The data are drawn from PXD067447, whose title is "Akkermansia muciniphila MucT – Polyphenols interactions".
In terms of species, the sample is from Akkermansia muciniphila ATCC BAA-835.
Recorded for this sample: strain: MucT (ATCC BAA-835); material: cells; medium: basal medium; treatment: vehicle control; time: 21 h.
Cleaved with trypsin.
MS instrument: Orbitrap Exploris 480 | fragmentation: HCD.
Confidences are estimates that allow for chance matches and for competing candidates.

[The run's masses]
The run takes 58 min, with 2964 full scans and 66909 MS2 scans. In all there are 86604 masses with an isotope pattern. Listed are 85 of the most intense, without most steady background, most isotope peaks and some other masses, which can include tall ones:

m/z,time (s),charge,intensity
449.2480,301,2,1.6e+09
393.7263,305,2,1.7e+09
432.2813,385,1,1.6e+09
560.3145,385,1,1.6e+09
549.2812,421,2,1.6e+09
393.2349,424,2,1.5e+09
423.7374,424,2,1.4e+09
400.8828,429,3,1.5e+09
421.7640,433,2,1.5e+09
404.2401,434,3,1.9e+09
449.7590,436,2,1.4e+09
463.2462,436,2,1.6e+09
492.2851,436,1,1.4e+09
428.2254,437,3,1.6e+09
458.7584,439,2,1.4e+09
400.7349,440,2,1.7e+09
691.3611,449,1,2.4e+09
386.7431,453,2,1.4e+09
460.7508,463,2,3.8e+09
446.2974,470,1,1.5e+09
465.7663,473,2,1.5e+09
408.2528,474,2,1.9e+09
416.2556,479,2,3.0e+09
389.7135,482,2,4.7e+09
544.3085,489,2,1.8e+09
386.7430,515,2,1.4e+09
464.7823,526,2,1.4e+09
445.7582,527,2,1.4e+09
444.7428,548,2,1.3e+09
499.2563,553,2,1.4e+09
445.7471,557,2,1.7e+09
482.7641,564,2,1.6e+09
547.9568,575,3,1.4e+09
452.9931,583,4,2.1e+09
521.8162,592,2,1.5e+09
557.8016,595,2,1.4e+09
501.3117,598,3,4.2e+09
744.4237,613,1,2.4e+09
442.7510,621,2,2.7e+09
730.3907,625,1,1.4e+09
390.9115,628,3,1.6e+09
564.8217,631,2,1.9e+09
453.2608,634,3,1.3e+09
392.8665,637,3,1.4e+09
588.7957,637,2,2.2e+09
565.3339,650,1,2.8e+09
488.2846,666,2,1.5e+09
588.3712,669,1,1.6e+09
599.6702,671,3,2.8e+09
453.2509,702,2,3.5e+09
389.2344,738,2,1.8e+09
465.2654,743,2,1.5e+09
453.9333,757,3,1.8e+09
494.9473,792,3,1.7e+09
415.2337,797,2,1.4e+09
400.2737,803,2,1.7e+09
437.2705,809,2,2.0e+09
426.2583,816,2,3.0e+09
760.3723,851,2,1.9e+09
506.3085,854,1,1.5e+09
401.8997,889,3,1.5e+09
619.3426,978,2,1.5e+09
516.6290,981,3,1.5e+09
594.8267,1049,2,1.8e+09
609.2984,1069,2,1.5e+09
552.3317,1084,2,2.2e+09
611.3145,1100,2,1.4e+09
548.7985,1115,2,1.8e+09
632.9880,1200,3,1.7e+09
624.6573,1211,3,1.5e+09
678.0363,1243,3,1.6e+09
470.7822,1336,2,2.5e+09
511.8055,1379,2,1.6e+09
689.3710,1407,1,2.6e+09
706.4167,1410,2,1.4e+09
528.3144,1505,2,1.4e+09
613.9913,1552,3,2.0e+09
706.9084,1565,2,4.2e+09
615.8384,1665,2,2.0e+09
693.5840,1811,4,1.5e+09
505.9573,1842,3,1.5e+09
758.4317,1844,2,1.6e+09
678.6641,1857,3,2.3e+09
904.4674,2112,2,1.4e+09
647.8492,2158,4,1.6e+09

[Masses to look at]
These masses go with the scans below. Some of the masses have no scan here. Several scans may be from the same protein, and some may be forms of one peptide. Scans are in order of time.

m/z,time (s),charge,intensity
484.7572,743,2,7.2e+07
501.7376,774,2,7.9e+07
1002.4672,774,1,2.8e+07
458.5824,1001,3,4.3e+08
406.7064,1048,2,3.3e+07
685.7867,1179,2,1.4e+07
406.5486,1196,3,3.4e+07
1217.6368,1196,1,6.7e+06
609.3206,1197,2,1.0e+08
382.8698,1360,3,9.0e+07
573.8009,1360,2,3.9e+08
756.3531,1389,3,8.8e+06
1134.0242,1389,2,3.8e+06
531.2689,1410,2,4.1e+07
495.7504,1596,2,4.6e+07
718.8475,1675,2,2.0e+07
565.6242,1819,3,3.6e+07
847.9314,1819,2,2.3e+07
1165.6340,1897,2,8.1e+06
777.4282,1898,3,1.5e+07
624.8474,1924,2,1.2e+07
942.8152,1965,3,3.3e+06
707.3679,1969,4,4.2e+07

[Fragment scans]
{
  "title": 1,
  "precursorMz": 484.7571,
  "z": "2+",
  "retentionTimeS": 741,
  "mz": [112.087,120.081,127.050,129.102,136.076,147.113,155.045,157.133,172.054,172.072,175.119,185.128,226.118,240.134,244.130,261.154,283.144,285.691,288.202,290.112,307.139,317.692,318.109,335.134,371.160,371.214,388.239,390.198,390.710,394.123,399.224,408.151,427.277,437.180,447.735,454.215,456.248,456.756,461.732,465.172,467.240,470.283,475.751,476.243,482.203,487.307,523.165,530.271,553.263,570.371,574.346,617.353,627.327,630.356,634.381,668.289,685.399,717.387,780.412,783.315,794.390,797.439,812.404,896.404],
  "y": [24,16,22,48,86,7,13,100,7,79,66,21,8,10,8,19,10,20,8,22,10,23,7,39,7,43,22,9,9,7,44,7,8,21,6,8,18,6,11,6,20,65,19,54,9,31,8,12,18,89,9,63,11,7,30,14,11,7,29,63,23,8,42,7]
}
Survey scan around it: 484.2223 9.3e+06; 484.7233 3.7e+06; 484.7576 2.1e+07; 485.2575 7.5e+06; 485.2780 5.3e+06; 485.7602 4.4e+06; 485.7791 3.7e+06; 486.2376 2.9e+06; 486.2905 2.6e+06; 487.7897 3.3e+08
Leading candidate: GNYFVGRR
Estimated confidence: very strong
Fragment matches: 175.12 (y1) | 388.24 (y3) | 487.31 (y4) | 634.38 (y5) | 317.69 (y5^2+) | 797.44 (y6) | 399.22 (y6^2+) | 456.25 (y7^2+) | 172.07 (b2) | 335.13 (b3) | 482.20 (b4) | 794.39 (b7) | 371.21 (y3-NH3) | 470.28 (y4-NH3) | 617.35 (y5-NH3) | 780.41 (y6-NH3) | 390.71 (y6-NH3^2+) | 447.74 (y7-NH3^2+) | 155.05 (b2-NH3) | 318.11 (b3-NH3) | 465.17 (b4-NH3) | 307.14 (a3) | 475.75 (parent-H2O^2+) | 476.24 (parent-NH3^2+) | 112.09 (imm(R-NH3)) | 120.08 (imm(F)) | 136.08 (imm(Y))
Further peaks fit a co-eluting peptide: ALDDYENK, charge 2, m/z 484.22; its peaks: 147.11 (y1) | 185.13 (b2) | 261.15 (y2) | 390.20 (y3) | 553.26 (y4) | 668.29 (y5) | 783.32 (y6) | 896.40 (y7)

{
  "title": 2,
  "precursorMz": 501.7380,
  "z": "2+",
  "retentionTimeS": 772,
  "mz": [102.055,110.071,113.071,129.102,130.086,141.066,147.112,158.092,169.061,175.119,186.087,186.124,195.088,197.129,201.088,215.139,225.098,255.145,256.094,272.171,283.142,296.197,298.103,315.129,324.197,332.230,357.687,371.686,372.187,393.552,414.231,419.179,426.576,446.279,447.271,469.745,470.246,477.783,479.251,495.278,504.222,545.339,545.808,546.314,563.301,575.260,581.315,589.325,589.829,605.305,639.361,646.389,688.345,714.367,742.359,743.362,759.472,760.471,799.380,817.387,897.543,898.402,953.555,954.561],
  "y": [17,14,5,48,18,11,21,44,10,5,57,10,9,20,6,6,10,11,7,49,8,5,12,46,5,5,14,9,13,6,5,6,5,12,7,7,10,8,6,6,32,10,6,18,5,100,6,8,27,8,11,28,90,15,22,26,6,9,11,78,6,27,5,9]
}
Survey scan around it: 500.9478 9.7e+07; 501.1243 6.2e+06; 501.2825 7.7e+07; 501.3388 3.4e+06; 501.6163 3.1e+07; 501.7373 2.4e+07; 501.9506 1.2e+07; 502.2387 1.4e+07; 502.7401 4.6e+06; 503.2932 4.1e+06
Leading candidate: NAEIACEPR
Estimated confidence: very strong
Fragment matches: 175.12 (y1) | 272.17 (y2) | 504.22 (y4) | 575.26 (y5) | 688.35 (y6) | 817.39 (y7) | 186.09 (b2) | 315.13 (b3) | 255.15 (y2-NH3) | 799.38 (y7-H2O) | 169.06 (b2-NH3) | 298.10 (b3-NH3) | 158.09 (a2) | 201.09 (int. AE) | 102.06 (imm(E))

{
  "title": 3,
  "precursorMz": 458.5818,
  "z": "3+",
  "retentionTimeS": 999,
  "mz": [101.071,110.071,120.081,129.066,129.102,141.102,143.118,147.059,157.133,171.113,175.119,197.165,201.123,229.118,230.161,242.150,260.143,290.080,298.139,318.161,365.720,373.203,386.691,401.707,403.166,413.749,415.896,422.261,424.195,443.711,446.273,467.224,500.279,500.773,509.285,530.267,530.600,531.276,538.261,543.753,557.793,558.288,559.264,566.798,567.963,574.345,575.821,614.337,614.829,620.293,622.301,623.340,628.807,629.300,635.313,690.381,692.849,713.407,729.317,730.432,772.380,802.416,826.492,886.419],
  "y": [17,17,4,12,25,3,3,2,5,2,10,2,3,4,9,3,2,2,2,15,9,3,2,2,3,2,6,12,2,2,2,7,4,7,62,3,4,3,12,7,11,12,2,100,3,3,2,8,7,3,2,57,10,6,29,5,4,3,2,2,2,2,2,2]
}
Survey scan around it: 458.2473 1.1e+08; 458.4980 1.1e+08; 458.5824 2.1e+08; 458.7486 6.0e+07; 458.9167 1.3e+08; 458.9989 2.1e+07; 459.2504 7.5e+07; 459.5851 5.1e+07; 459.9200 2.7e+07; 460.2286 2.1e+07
Leading candidate: GALDC[Propionamide]LGVDKRR
Estimated confidence: strong
Fragment matches: 175.12 (y1) | 230.16 (y3^2+) | 574.35 (y4) | 730.43 (y6) | 365.72 (y6^2+) | 422.26 (y7^2+) | 509.29 (y8^2+) | 566.80 (y9^2+) | 623.34 (y10^2+) | 415.90 (y10^3+) | 129.07 (b2) | 242.15 (b3) | 713.41 (y6-NH3) | 826.49 (y7-NH3) | 413.75 (y7-NH3^2+) | 500.28 (y8-H2O^2+) | 500.77 (y8-NH3^2+) | 557.79 (y9-H2O^2+) | 558.29 (y9-NH3^2+) | 614.34 (y10-H2O^2+) | 614.83 (y10-NH3^2+) | 101.07 (a2) | 143.12 (int. LG-CO) | 171.11 (int. LG) | 201.12 (int. LD-CO) | 229.12 (int. LD) | 290.08 (int. DC[Propionamide]) | 403.17 (int. LDC[Propionamide])

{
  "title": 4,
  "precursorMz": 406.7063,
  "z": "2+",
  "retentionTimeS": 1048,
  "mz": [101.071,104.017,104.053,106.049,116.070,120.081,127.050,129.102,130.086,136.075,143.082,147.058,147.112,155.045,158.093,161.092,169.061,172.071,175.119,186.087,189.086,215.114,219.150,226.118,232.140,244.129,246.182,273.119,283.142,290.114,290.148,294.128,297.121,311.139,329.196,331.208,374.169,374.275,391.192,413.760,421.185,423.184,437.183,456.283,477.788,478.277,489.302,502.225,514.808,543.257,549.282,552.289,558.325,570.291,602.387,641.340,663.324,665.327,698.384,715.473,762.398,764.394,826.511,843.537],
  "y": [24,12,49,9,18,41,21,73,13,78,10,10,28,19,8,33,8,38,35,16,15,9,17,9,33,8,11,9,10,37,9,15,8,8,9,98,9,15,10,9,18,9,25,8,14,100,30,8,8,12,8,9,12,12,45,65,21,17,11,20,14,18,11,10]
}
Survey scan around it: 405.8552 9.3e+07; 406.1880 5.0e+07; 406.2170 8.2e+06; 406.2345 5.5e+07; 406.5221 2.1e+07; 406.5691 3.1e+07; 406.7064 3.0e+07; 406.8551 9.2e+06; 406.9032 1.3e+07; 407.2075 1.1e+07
Compared with scan 1, this peptide measures about 156.10 Da lighter. The peaks in common include that scan's b2 and y1. Moved by the same mass: scan 1's y3 to 232.14 (y2 here), y4 to 331.21 (y3 here), y5 to 478.28 (y4 here), y6 to 641.34 (y5 here).
Leading candidate: GNYFVGR
Estimated confidence: very strong
Fragment matches: 175.12 (y1) | 232.14 (y2) | 331.21 (y3) | 478.28 (y4) | 641.34 (y5) | 172.07 (b2) | 158.09 (y1-NH3) | 215.11 (y2-NH3) | 155.05 (b2-NH3) | 120.08 (imm(F)) | 136.08 (imm(Y))
Further peaks fit a co-eluting peptide: TSGQQLLDKVK, charge 3, m/z 406.23; its peaks: 147.11 (y1) | 189.09 (b2) | 246.18 (y2) | 374.17 (b4) | 374.28 (y3) | 489.30 (y4) | 502.23 (b5) | 602.39 (y5) | 715.47 (y6)

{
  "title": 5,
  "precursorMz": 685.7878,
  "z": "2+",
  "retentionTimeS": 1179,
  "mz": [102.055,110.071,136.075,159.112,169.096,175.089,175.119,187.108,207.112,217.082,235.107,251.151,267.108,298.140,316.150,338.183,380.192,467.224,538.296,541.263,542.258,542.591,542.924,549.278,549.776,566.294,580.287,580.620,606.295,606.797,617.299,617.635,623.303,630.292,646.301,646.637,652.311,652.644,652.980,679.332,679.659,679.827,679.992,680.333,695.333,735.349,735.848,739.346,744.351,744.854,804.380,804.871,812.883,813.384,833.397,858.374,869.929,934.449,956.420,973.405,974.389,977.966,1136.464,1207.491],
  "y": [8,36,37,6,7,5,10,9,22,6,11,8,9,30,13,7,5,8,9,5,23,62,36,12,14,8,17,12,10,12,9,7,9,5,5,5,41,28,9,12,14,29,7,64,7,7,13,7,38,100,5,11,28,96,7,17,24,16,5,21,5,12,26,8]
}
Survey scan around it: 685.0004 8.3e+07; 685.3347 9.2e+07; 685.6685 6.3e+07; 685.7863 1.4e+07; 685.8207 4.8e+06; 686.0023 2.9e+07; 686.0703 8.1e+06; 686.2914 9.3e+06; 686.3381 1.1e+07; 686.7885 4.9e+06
Leading candidate: YAYDNNYEYR
Estimated confidence: strong
Fragment matches: 175.12 (y1) | 338.18 (y2) | 467.22 (y3) | 630.29 (y4) | 858.37 (y6) | 973.41 (y7) | 1136.46 (y8) | 1207.49 (y9) | 235.11 (b2) | 207.11 (a2) | 102.06 (imm(E)) | 136.08 (imm(Y))

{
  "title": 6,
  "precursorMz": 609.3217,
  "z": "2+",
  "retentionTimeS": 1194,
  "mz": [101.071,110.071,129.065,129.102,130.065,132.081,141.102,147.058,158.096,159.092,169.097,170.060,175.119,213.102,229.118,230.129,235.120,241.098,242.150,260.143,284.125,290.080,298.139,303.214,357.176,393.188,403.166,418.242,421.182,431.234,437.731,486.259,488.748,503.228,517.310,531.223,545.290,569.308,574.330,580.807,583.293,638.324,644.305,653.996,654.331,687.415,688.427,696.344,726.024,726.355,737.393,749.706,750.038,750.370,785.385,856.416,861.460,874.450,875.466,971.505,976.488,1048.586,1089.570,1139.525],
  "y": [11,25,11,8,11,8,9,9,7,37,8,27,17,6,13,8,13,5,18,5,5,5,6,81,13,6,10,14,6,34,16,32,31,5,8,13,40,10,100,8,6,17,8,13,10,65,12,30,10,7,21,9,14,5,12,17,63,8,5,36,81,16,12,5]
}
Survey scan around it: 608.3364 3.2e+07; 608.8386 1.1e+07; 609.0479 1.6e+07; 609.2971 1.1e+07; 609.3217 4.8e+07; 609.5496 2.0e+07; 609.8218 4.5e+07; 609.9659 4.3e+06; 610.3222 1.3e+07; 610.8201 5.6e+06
Relative to scan 3, this peptide measures about 156.09 Da lighter. The peaks in common include that scan's b2, b3 and y1. Moved by the same mass, divided by the ion's charge: scan 3's y4 to 418.24 (y3 here), y6 to 574.33 (y5 here), y8^2+ to 431.23 (y7^2+ here), y9^2+ to 488.75 (y8^2+ here), y10^2+ to 545.29 (y9^2+ here).
Leading candidate: GALDC[Propionamide]LGVDKR
Estimated confidence: strong
Fragment matches: 175.12 (y1) | 303.21 (y2) | 418.24 (y3) | 517.31 (y4) | 574.33 (y5) | 687.42 (y6) | 861.46 (y7) | 431.23 (y7^2+) | 976.49 (y8) | 488.75 (y8^2+) | 1089.57 (y9) | 545.29 (y9^2+) | 580.81 (y10^2+) | 129.07 (b2) | 242.15 (b3) | 357.18 (b4) | 531.22 (b5) | 644.31 (b6) | 101.07 (a2) | 503.23 (a5) | 229.12 (int. LD) | 290.08 (int. DC[Propionamide]) | 403.17 (int. LDC[Propionamide])

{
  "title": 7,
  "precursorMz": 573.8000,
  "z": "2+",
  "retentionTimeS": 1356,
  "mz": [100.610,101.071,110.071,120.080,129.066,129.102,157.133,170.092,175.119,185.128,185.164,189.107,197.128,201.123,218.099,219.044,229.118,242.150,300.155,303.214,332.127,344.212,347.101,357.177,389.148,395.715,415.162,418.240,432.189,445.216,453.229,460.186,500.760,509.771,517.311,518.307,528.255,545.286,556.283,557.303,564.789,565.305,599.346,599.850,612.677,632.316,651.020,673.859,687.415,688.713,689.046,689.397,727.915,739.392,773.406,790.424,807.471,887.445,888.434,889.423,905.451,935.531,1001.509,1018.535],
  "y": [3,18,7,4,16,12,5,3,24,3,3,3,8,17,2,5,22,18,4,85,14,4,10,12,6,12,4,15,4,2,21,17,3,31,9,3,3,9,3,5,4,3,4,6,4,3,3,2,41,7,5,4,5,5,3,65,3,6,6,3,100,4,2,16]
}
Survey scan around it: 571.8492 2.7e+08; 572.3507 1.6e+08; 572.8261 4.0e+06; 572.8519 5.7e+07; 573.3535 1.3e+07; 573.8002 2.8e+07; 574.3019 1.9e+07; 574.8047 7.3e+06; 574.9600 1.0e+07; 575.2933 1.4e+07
Compared with scan 6, the neutral mass is about 71.04 Da lighter. The peaks in common include scan 6's b2, b3, b4, y1, y2, y3, y4 and y6. Shifted by that mass, divided by the ion's charge: scan 6's b5 to 460.19, y7 to 790.42, y7^2+ to 395.72, y8 to 905.45, y8^2+ to 453.23.
Leading candidate: GALDCLGVDKR
Estimated confidence: very strong
Fragment matches: 175.12 (y1) | 303.21 (y2) | 418.24 (y3) | 517.31 (y4) | 687.42 (y6) | 344.21 (y6^2+) | 790.42 (y7) | 395.72 (y7^2+) | 905.45 (y8) | 453.23 (y8^2+) | 1018.54 (y9) | 509.77 (y9^2+) | 545.29 (y10^2+) | 129.07 (b2) | 242.15 (b3) | 357.18 (b4) | 460.19 (b5) | 557.30 (y5-NH3) | 887.45 (y8-H2O) | 1001.51 (y9-NH3) | 500.76 (y9-H2O^2+) | 101.07 (a2) | 432.19 (a5) | 564.79 (parent-H2O^2+) | 157.13 (int. AL-CO) | 185.13 (int. AL) | 201.12 (int. LD-CO) | 219.04 (int. DC) | 229.12 (int. LD) | 300.16 (int. ALD) | 332.13 (int. LDC) | 389.15 (int. DCLG)

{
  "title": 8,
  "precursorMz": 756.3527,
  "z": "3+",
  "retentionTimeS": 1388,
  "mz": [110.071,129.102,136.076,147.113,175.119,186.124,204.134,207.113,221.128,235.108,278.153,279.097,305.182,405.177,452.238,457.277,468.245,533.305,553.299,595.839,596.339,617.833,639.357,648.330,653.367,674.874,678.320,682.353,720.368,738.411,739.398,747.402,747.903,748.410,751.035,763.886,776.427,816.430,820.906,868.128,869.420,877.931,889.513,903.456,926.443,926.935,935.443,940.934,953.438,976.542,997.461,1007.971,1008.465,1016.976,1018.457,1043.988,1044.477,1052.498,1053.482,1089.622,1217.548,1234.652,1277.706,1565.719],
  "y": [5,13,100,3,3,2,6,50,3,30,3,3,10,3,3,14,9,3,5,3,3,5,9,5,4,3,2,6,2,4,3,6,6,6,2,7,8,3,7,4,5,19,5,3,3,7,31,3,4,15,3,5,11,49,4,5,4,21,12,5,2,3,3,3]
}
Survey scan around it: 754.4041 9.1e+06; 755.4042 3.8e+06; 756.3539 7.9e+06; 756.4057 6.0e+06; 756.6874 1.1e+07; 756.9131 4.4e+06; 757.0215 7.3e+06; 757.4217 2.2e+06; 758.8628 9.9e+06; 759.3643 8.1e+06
Leading candidate: YAYDNNYEYRVYGKYTGK
Estimated confidence: very strong
Fragment matches: 147.11 (y1) | 204.13 (y2) | 305.18 (y3) | 468.25 (y4) | 596.34 (y5) | 653.37 (y6) | 816.43 (y7) | 1234.65 (y10) | 617.83 (y10^2+) | 682.35 (y11^2+) | 763.89 (y12^2+) | 820.91 (y13^2+) | 877.93 (y14^2+) | 935.44 (y15^2+) | 1016.98 (y16^2+) | 678.32 (y16^3+) | 1052.50 (y17^2+) | 235.11 (b2) | 129.10 (y1-H2O) | 186.12 (y2-H2O) | 869.42 (y14-NH3^2+) | 926.44 (y15-H2O^2+) | 926.94 (y15-NH3^2+) | 1007.97 (y16-H2O^2+) | 1008.47 (y16-NH3^2+) | 1043.99 (y17-NH3^2+) | 207.11 (a2) | 279.10 (int. YD) | 136.08 (imm(Y))
Further peaks fit a co-eluting peptide: YASTLSIKDSLSAR, charge 2, m/z 756.41; its peaks: 175.12 (y1) | 533.31 (y5) | 648.33 (y6) | 776.43 (y7) | 889.51 (y8) | 976.54 (y9) | 1089.62 (y10) | 1277.71 (y12)

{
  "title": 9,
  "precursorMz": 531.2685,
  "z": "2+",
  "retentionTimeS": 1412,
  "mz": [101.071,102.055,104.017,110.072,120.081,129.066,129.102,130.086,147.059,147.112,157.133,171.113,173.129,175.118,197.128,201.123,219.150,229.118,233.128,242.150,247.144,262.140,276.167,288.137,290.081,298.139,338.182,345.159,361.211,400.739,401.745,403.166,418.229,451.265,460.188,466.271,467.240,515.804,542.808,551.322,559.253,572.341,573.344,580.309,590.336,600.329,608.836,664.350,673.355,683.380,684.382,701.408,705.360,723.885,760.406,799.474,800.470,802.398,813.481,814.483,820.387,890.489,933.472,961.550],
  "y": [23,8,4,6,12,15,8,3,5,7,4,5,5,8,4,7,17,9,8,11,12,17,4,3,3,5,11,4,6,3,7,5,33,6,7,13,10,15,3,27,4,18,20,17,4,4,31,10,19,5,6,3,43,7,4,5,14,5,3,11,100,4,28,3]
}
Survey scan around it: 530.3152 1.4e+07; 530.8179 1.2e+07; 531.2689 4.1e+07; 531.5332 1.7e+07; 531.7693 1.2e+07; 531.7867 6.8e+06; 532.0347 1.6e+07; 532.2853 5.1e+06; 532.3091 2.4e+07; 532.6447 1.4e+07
Compared with scan 6, this peptide measures about 156.11 Da lighter. The peaks in common include scan 6's b2 and b3. Shifted by that mass: that scan's y2 to 147.11 (y1 here), y3 to 262.14 (y2 here), y4 to 361.21 (y3 here), y5 to 418.23 (y4 here), y7 to 705.36 (y6 here).
Leading candidate: GALDC[Propionamide]LGVDK
Estimated confidence: moderate
Fragment matches: 147.11 (y1) | 262.14 (y2) | 361.21 (y3) | 418.23 (y4) | 705.36 (y6) | 820.39 (y7) | 933.47 (y8) | 467.24 (y8^2+) | 129.07 (b2) | 242.15 (b3) | 129.10 (y1-H2O) | 130.09 (y1-NH3) | 101.07 (a2) | 171.11 (int. LG) | 201.12 (int. LD-CO) | 229.12 (int. LD) | 288.14 (int. C[Propionamide]L) | 290.08 (int. DC[Propionamide]) | 345.16 (int. C[Propionamide]LG) | 403.17 (int. LDC[Propionamide]) | 460.19 (int. DC[Propionamide]LG)

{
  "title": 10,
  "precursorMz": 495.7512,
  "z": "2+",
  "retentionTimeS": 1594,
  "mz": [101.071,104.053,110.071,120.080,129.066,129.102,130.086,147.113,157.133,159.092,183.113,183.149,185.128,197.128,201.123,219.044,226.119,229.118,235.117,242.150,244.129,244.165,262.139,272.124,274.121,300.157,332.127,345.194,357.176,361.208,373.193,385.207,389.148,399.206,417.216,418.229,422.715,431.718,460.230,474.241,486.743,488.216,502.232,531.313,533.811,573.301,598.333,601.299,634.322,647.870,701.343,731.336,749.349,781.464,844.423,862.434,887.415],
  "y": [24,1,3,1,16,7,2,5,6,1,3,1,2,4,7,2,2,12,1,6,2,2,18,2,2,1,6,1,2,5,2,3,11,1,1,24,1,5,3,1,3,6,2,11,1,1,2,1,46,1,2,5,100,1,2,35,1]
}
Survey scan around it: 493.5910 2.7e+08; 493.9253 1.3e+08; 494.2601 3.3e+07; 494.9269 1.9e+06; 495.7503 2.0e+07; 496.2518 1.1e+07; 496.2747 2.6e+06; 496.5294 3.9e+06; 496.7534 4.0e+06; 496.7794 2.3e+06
Relative to scan 7, this peptide measures about 156.10 Da lighter. The peaks in common include that scan's b2, b3 and b4. Moved by the same mass: that scan's y2 to 147.11 (y1 here), y3 to 262.14 (y2 here), y4 to 361.21 (y3 here), y6 to 531.31 (y5 here), y7 to 634.32 (y6 here).
Leading candidate: GALDCLGVDK
Estimated confidence: very strong
Fragment matches: 147.11 (y1) | 262.14 (y2) | 361.21 (y3) | 418.23 (y4) | 531.31 (y5) | 634.32 (y6) | 749.35 (y7) | 862.43 (y8) | 431.72 (y8^2+) | 129.07 (b2) | 242.15 (b3) | 357.18 (b4) | 129.10 (y1-H2O) | 130.09 (y1-NH3) | 244.13 (y2-H2O) | 731.34 (y7-H2O) | 844.42 (y8-H2O) | 422.72 (y8-H2O^2+) | 101.07 (a2) | 486.74 (parent-H2O^2+) | 157.13 (int. AL-CO) | 185.13 (int. AL) | 201.12 (int. LD-CO) | 219.04 (int. DC) | 229.12 (int. LD) | 272.12 (int. GVD) | 274.12 (int. CLG) | 300.16 (int. ALD) | 332.13 (int. LDC) | 373.19 (int. CLGV) | 385.21 (int. LGVD) | 389.15 (int. DCLG)

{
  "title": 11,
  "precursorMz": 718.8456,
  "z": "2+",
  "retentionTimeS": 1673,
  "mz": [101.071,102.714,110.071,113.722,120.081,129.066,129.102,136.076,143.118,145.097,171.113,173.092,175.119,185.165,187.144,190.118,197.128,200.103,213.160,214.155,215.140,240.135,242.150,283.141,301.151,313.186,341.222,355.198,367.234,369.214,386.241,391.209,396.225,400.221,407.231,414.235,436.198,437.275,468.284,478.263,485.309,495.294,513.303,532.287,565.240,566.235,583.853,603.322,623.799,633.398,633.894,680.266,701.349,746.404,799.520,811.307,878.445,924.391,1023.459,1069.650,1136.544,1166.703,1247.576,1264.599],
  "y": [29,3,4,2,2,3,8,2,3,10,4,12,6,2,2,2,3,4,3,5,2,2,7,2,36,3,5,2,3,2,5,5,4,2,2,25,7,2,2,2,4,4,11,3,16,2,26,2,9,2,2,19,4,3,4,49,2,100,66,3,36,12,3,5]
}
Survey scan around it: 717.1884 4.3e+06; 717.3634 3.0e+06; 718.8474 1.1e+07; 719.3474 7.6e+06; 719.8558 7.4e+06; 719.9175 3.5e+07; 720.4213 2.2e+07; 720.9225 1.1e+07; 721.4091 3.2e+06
Leading candidate: TAQLVIMDESACR
Estimated confidence: very strong
Fragment matches: 175.12 (y1) | 436.20 (y4) | 565.24 (y5) | 680.27 (y6) | 811.31 (y7) | 924.39 (y8) | 1023.46 (y9) | 1136.54 (y10) | 1264.60 (y11) | 173.09 (b2) | 301.15 (b3) | 414.24 (b4) | 513.30 (b5) | 1247.58 (y11-NH3) | 623.80 (y11-H2O^2+) | 283.14 (b3-H2O) | 396.23 (b4-H2O) | 495.29 (b5-H2O) | 145.10 (a2) | 386.24 (a4) | 485.31 (a5) | 185.17 (int. LV-CO) | 200.10 (int. AQ) | 213.16 (int. LV) | 214.16 (int. QL-CO) | 242.15 (int. QL) | 313.19 (int. AQL) | 101.07 (imm(Q))

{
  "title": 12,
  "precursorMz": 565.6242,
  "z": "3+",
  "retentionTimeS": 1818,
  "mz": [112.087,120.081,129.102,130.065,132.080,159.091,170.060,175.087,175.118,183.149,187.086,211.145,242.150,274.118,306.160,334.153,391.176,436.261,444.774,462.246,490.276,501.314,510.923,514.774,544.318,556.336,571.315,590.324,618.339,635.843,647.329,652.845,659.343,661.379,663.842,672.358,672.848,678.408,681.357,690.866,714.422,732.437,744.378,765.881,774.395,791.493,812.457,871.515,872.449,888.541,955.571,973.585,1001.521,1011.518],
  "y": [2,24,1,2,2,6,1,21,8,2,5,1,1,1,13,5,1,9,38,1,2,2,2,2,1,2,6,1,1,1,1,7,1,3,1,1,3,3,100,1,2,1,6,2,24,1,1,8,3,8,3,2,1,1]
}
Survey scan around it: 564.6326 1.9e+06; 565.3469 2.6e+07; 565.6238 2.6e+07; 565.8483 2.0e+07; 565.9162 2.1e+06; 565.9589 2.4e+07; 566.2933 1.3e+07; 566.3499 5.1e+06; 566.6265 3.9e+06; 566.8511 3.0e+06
Leading candidate: FWGYLRQPGQTWR
Estimated confidence: very strong
Fragment matches: 175.12 (y1) | 462.25 (y3) | 647.33 (y5) | 744.38 (y6) | 514.77 (y8^2+) | 571.32 (y9^2+) | 652.85 (y10^2+) | 681.36 (y11^2+) | 774.40 (y12^2+) | 334.15 (b2) | 391.18 (b3) | 1011.52 (y8-NH3) | 672.36 (y11-H2O^2+) | 672.85 (y11-NH3^2+) | 765.88 (y12-NH3^2+) | 306.16 (a2) | 490.28 (int. GYLR) | 112.09 (imm(R-NH3)) | 120.08 (imm(F)) | 159.09 (imm(W))
Further peaks fit a co-eluting peptide: AGIPLSIFRR, charge 2, m/z 565.35; its peaks: 242.15 (b3) | 678.41 (y5) | 791.49 (y6) | 888.54 (y7) | 955.57 (b9)

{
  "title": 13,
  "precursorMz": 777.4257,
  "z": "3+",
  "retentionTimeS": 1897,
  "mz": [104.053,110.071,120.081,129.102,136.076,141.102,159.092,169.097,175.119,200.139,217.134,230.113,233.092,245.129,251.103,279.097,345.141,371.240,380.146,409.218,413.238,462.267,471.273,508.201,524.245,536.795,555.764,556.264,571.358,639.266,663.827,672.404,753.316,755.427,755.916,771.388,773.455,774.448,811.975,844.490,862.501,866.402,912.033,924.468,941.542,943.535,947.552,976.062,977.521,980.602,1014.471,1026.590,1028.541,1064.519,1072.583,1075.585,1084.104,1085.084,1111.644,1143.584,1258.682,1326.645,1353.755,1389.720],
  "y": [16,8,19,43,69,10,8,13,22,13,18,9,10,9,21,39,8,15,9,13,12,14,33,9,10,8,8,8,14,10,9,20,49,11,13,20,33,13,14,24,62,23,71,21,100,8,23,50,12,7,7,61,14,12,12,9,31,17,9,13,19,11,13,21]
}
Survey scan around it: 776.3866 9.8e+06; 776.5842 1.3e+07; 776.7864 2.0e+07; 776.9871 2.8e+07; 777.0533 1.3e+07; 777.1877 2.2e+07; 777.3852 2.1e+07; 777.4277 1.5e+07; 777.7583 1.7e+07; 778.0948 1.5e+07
Leading candidate: YDTGAVTLRPAIMPATTSLPVR
Estimated confidence: very strong
Fragment matches: 175.12 (y1) | 371.24 (y3) | 571.36 (y5) | 672.40 (y6) | 773.46 (y7) | 844.49 (y8) | 941.54 (y9) | 471.27 (y9^2+) | 1072.58 (y10) | 536.80 (y10^2+) | 1353.76 (y13) | 755.43 (y14^2+) | 811.98 (y15^2+) | 862.50 (y16^2+) | 912.03 (y17^2+) | 947.55 (y18^2+) | 976.06 (y19^2+) | 1026.59 (y20^2+) | 1084.10 (y21^2+) | 279.10 (b2) | 380.15 (b3) | 508.20 (b5) | 1258.68 (b12) | 1389.72 (b13) | 462.27 (y9-H2O^2+) | 1075.59 (y21-NH3^2+) | 251.10 (a2) | 141.10 (int. PA-CO) | 169.10 (int. PA) | 230.11 (int. TGA) | 345.14 (int. DTGA) | 104.05 (imm(M)) | 136.08 (imm(Y))
Further peaks fit a co-eluting peptide: MGVKEGTPFKKPIVEFSYKDDSLGDPFINDDYAR, charge 5, m/z 776.59; its peaks: 409.22 (y3) | 524.25 (y4) | 753.32 (y6) | 866.40 (y7)

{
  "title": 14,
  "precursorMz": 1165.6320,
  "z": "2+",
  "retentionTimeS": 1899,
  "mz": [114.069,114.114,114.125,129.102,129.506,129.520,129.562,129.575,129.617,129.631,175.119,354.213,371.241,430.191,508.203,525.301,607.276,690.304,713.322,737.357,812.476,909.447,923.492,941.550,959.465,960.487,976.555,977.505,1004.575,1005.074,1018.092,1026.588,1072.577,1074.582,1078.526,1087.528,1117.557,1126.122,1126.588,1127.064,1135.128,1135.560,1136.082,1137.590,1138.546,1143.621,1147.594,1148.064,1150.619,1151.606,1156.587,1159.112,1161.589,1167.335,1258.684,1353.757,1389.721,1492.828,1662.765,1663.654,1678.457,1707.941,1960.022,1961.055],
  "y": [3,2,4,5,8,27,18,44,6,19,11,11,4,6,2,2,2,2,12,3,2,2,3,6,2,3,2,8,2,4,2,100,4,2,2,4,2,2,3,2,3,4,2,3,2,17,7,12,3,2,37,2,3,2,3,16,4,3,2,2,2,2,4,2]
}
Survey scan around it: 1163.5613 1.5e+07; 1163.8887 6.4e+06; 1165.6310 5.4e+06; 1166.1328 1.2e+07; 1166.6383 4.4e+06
The same neutral mass as scan 13, at another charge and at about the same time. The peaks in common include scan 13's b12, b13, y1, y3, y9, y10, y13 and y20^2+.
Leading candidate: YDTGAVTLRPAIMPATTSLPVR
Estimated confidence: strong
Fragment matches: 175.12 (y1) | 371.24 (y3) | 941.55 (y9) | 1072.58 (y10) | 1353.76 (y13) | 1026.59 (y20^2+) | 508.20 (b5) | 607.28 (b6) | 977.51 (b9) | 1258.68 (b12) | 1389.72 (b13) | 1960.02 (b19) | 354.21 (y3-NH3) | 1492.83 (y14-NH3) | 690.30 (b7-H2O) | 960.49 (b9-NH3)

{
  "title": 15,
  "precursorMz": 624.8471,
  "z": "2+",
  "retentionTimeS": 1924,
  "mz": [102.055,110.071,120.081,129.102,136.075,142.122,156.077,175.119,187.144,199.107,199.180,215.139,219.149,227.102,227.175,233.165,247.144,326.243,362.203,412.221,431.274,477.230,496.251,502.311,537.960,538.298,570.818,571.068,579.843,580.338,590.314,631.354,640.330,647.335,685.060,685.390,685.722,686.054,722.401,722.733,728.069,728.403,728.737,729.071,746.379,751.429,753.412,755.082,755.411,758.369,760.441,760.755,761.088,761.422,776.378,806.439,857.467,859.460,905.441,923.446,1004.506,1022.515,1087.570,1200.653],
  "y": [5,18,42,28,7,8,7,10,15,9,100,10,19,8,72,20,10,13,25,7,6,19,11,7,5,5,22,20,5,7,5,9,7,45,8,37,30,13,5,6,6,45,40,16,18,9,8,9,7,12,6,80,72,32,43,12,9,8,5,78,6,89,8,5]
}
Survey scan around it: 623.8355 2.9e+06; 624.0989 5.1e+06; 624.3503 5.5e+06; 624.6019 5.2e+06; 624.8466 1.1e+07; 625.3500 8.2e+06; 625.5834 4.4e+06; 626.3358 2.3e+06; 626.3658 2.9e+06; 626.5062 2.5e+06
Leading candidate: LIVFEGIDGTGK
Estimated confidence: very strong
Fragment matches: 362.20 (y4) | 477.23 (y5) | 590.31 (y6) | 647.34 (y7) | 776.38 (y8) | 923.45 (y9) | 1022.52 (y10) | 227.18 (b2) | 326.24 (b3) | 129.10 (y1-H2O) | 758.37 (y8-H2O) | 905.44 (y9-H2O) | 1004.51 (y10-H2O) | 199.18 (a2) | 219.15 (int. VF-CO) | 247.14 (int. VF) | 102.06 (imm(E)) | 120.08 (imm(F))

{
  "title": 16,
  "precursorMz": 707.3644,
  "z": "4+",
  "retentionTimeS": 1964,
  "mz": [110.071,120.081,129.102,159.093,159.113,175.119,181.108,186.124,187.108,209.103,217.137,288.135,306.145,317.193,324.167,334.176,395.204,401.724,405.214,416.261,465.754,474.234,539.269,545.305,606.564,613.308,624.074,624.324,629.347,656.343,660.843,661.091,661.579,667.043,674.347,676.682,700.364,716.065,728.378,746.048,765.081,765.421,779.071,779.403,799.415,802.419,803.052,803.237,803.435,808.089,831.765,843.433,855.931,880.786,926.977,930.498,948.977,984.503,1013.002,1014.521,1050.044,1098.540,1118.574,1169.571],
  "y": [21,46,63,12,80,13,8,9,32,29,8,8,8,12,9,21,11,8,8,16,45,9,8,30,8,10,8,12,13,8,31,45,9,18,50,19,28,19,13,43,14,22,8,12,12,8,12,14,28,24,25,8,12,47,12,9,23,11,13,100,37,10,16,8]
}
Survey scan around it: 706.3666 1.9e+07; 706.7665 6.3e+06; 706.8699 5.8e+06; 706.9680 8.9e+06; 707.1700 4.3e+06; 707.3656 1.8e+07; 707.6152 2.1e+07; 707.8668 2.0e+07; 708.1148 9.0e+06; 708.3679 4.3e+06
Leading candidate: SVFASVHAPWMLRIDADAGKEEVAAR
Estimated confidence: very strong
Fragment matches: 175.12 (y1) | 317.19 (y3) | 416.26 (y4) | 545.31 (y5) | 674.35 (y6) | 401.72 (y7^2+) | 930.50 (y9) | 465.75 (y9^2+) | 1014.52 (y18^2+) | 676.68 (y18^3+) | 1050.04 (y19^2+) | 700.36 (y19^3+) | 1118.57 (y20^2+) | 746.05 (y20^3+) | 779.07 (y21^3+) | 808.09 (y22^3+) | 831.77 (y23^3+) | 624.07 (y23^4+) | 880.79 (y24^3+) | 660.84 (y24^4+) | 187.11 (b2) | 334.18 (b3) | 405.21 (b4) | 728.38 (b7) | 799.42 (b8) | 948.98 (b17^2+) | 984.50 (b18^2+) | 1013.00 (b19^2+) | 656.34 (y6-H2O) | 474.23 (b5-H2O) | 159.11 (a2) | 181.11 (int. HA-CO) | 186.12 (int. GK) | 209.10 (int. HA) | 288.14 (int. FAS-H2O) | 306.15 (int. FAS) | 324.17 (int. SVH) | 395.20 (int. ASVH) | 110.07 (imm(H)) | 120.08 (imm(F)) | 159.09 (imm(W)) | 624.32 (y23^4+ iso1) | 661.09 (y24^4+ iso1) | 779.40 (y21^3+ iso1)

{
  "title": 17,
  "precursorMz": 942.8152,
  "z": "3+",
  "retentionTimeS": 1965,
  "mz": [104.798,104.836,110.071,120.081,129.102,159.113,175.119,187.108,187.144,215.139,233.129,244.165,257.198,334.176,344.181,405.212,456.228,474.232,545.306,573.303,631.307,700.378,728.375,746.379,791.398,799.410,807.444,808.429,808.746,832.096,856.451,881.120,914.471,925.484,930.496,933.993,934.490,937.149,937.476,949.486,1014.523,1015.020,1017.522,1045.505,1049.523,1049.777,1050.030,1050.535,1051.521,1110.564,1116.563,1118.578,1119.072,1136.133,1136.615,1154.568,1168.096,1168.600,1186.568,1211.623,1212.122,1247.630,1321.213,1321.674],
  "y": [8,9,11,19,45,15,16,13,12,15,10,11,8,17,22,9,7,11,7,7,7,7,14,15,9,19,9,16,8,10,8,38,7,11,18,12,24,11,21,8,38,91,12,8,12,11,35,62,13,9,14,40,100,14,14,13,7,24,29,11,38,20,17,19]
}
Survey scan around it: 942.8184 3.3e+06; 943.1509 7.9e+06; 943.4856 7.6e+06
The same neutral mass as scan 16, in a different charge state and at about the same time. The peaks in common include scan 16's b7, b8, y1, y5, y9, y18^2+, y19^2+ and y20^2+.
Leading candidate: SVFASVHAPWMLRIDADAGKEEVAAR
Estimated confidence: strong
Fragment matches: 175.12 (y1) | 545.31 (y5) | 930.50 (y9) | 1116.56 (y11) | 807.44 (y15^2+) | 1014.52 (y18^2+) | 1050.03 (y19^2+) | 1118.58 (y20^2+) | 1168.10 (y21^2+) | 1211.62 (y22^2+) | 187.11 (b2) | 334.18 (b3) | 405.21 (b4) | 728.38 (b7) | 799.41 (b8) | 474.23 (b5-H2O) | 573.30 (b6-H2O) | 159.11 (a2) | 700.38 (a7) | 937.15 (parent-NH3^3+) | 110.07 (imm(H)) | 120.08 (imm(F)) | 937.48 (parent-NH3^3+ iso1) | 1015.02 (y18^2+ iso1) | 1050.54 (y19^2+ iso1) | 1119.07 (y20^2+ iso1)

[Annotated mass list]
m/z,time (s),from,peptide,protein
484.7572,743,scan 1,GNYFVGRR,Lipoprotein (B2ULD0)
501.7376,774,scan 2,NAEIACEPR,Lipoprotein (B2ULD0)
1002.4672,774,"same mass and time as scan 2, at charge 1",NAEIACEPR,Lipoprotein (B2ULD0)
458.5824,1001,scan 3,GALDC[Propionamide]LGVDKRR,rpsL
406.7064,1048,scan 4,GNYFVGR,Lipoprotein (B2ULD0)
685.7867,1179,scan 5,YAYDNNYEYR,Lipoprotein (B2ULD0)
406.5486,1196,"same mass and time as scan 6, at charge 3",GALDC[Propionamide]LGVDKR,rpsL
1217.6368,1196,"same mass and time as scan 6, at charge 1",GALDC[Propionamide]LGVDKR,rpsL
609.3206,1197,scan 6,GALDC[Propionamide]LGVDKR,rpsL
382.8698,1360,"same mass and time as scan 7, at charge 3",GALDCLGVDKR,rpsL
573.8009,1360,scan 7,GALDCLGVDKR,rpsL
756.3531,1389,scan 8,YAYDNNYEYRVYGKYTGK,Lipoprotein (B2ULD0)
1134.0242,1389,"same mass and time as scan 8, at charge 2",YAYDNNYEYRVYGKYTGK,Lipoprotein (B2ULD0)
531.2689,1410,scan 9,GALDC[Propionamide]LGVDK (uncertain),"rpsL, if the peptide is right"
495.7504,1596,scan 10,GALDCLGVDK,rpsL
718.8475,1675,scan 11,TAQLVIMDESACR,Lipoprotein (B2ULD0)
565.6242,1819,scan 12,FWGYLRQPGQTWR,Lipoprotein (B2ULD0)
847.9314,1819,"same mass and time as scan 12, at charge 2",FWGYLRQPGQTWR,Lipoprotein (B2ULD0)
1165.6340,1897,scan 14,YDTGAVTLRPAIMPATTSLPVR,Lipoprotein (B2ULD0)
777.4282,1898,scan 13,YDTGAVTLRPAIMPATTSLPVR,Lipoprotein (B2ULD0)
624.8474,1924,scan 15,LIVFEGIDGTGK,tmk
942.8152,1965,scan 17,SVFASVHAPWMLRIDADAGKEEVAAR,tmk
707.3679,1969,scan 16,SVFASVHAPWMLRIDADAGKEEVAAR,tmk

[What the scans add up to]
- Scans 1, 2, 4, 5, 8, 11, 12, 13 and 14: 8 peptides of Lipoprotein (Amuc_0074, B2ULD0). These scans cover residues 34-50, 58-83, 97-114 and 150-171 of its 171 residues.
- Scans 3, 6, 7 and 10: 3 peptides of Small ribosomal subunit protein uS12 (rpsL, B2UMU4). These scans cover residues 100-111 of its 127 residues. Scan 9 may belong here too.
- Scans 15, 16 and 17: 2 peptides of Thymidylate kinase (tmk, B2UN87). These scans cover residues 11-22 and 166-191 of its 206 residues.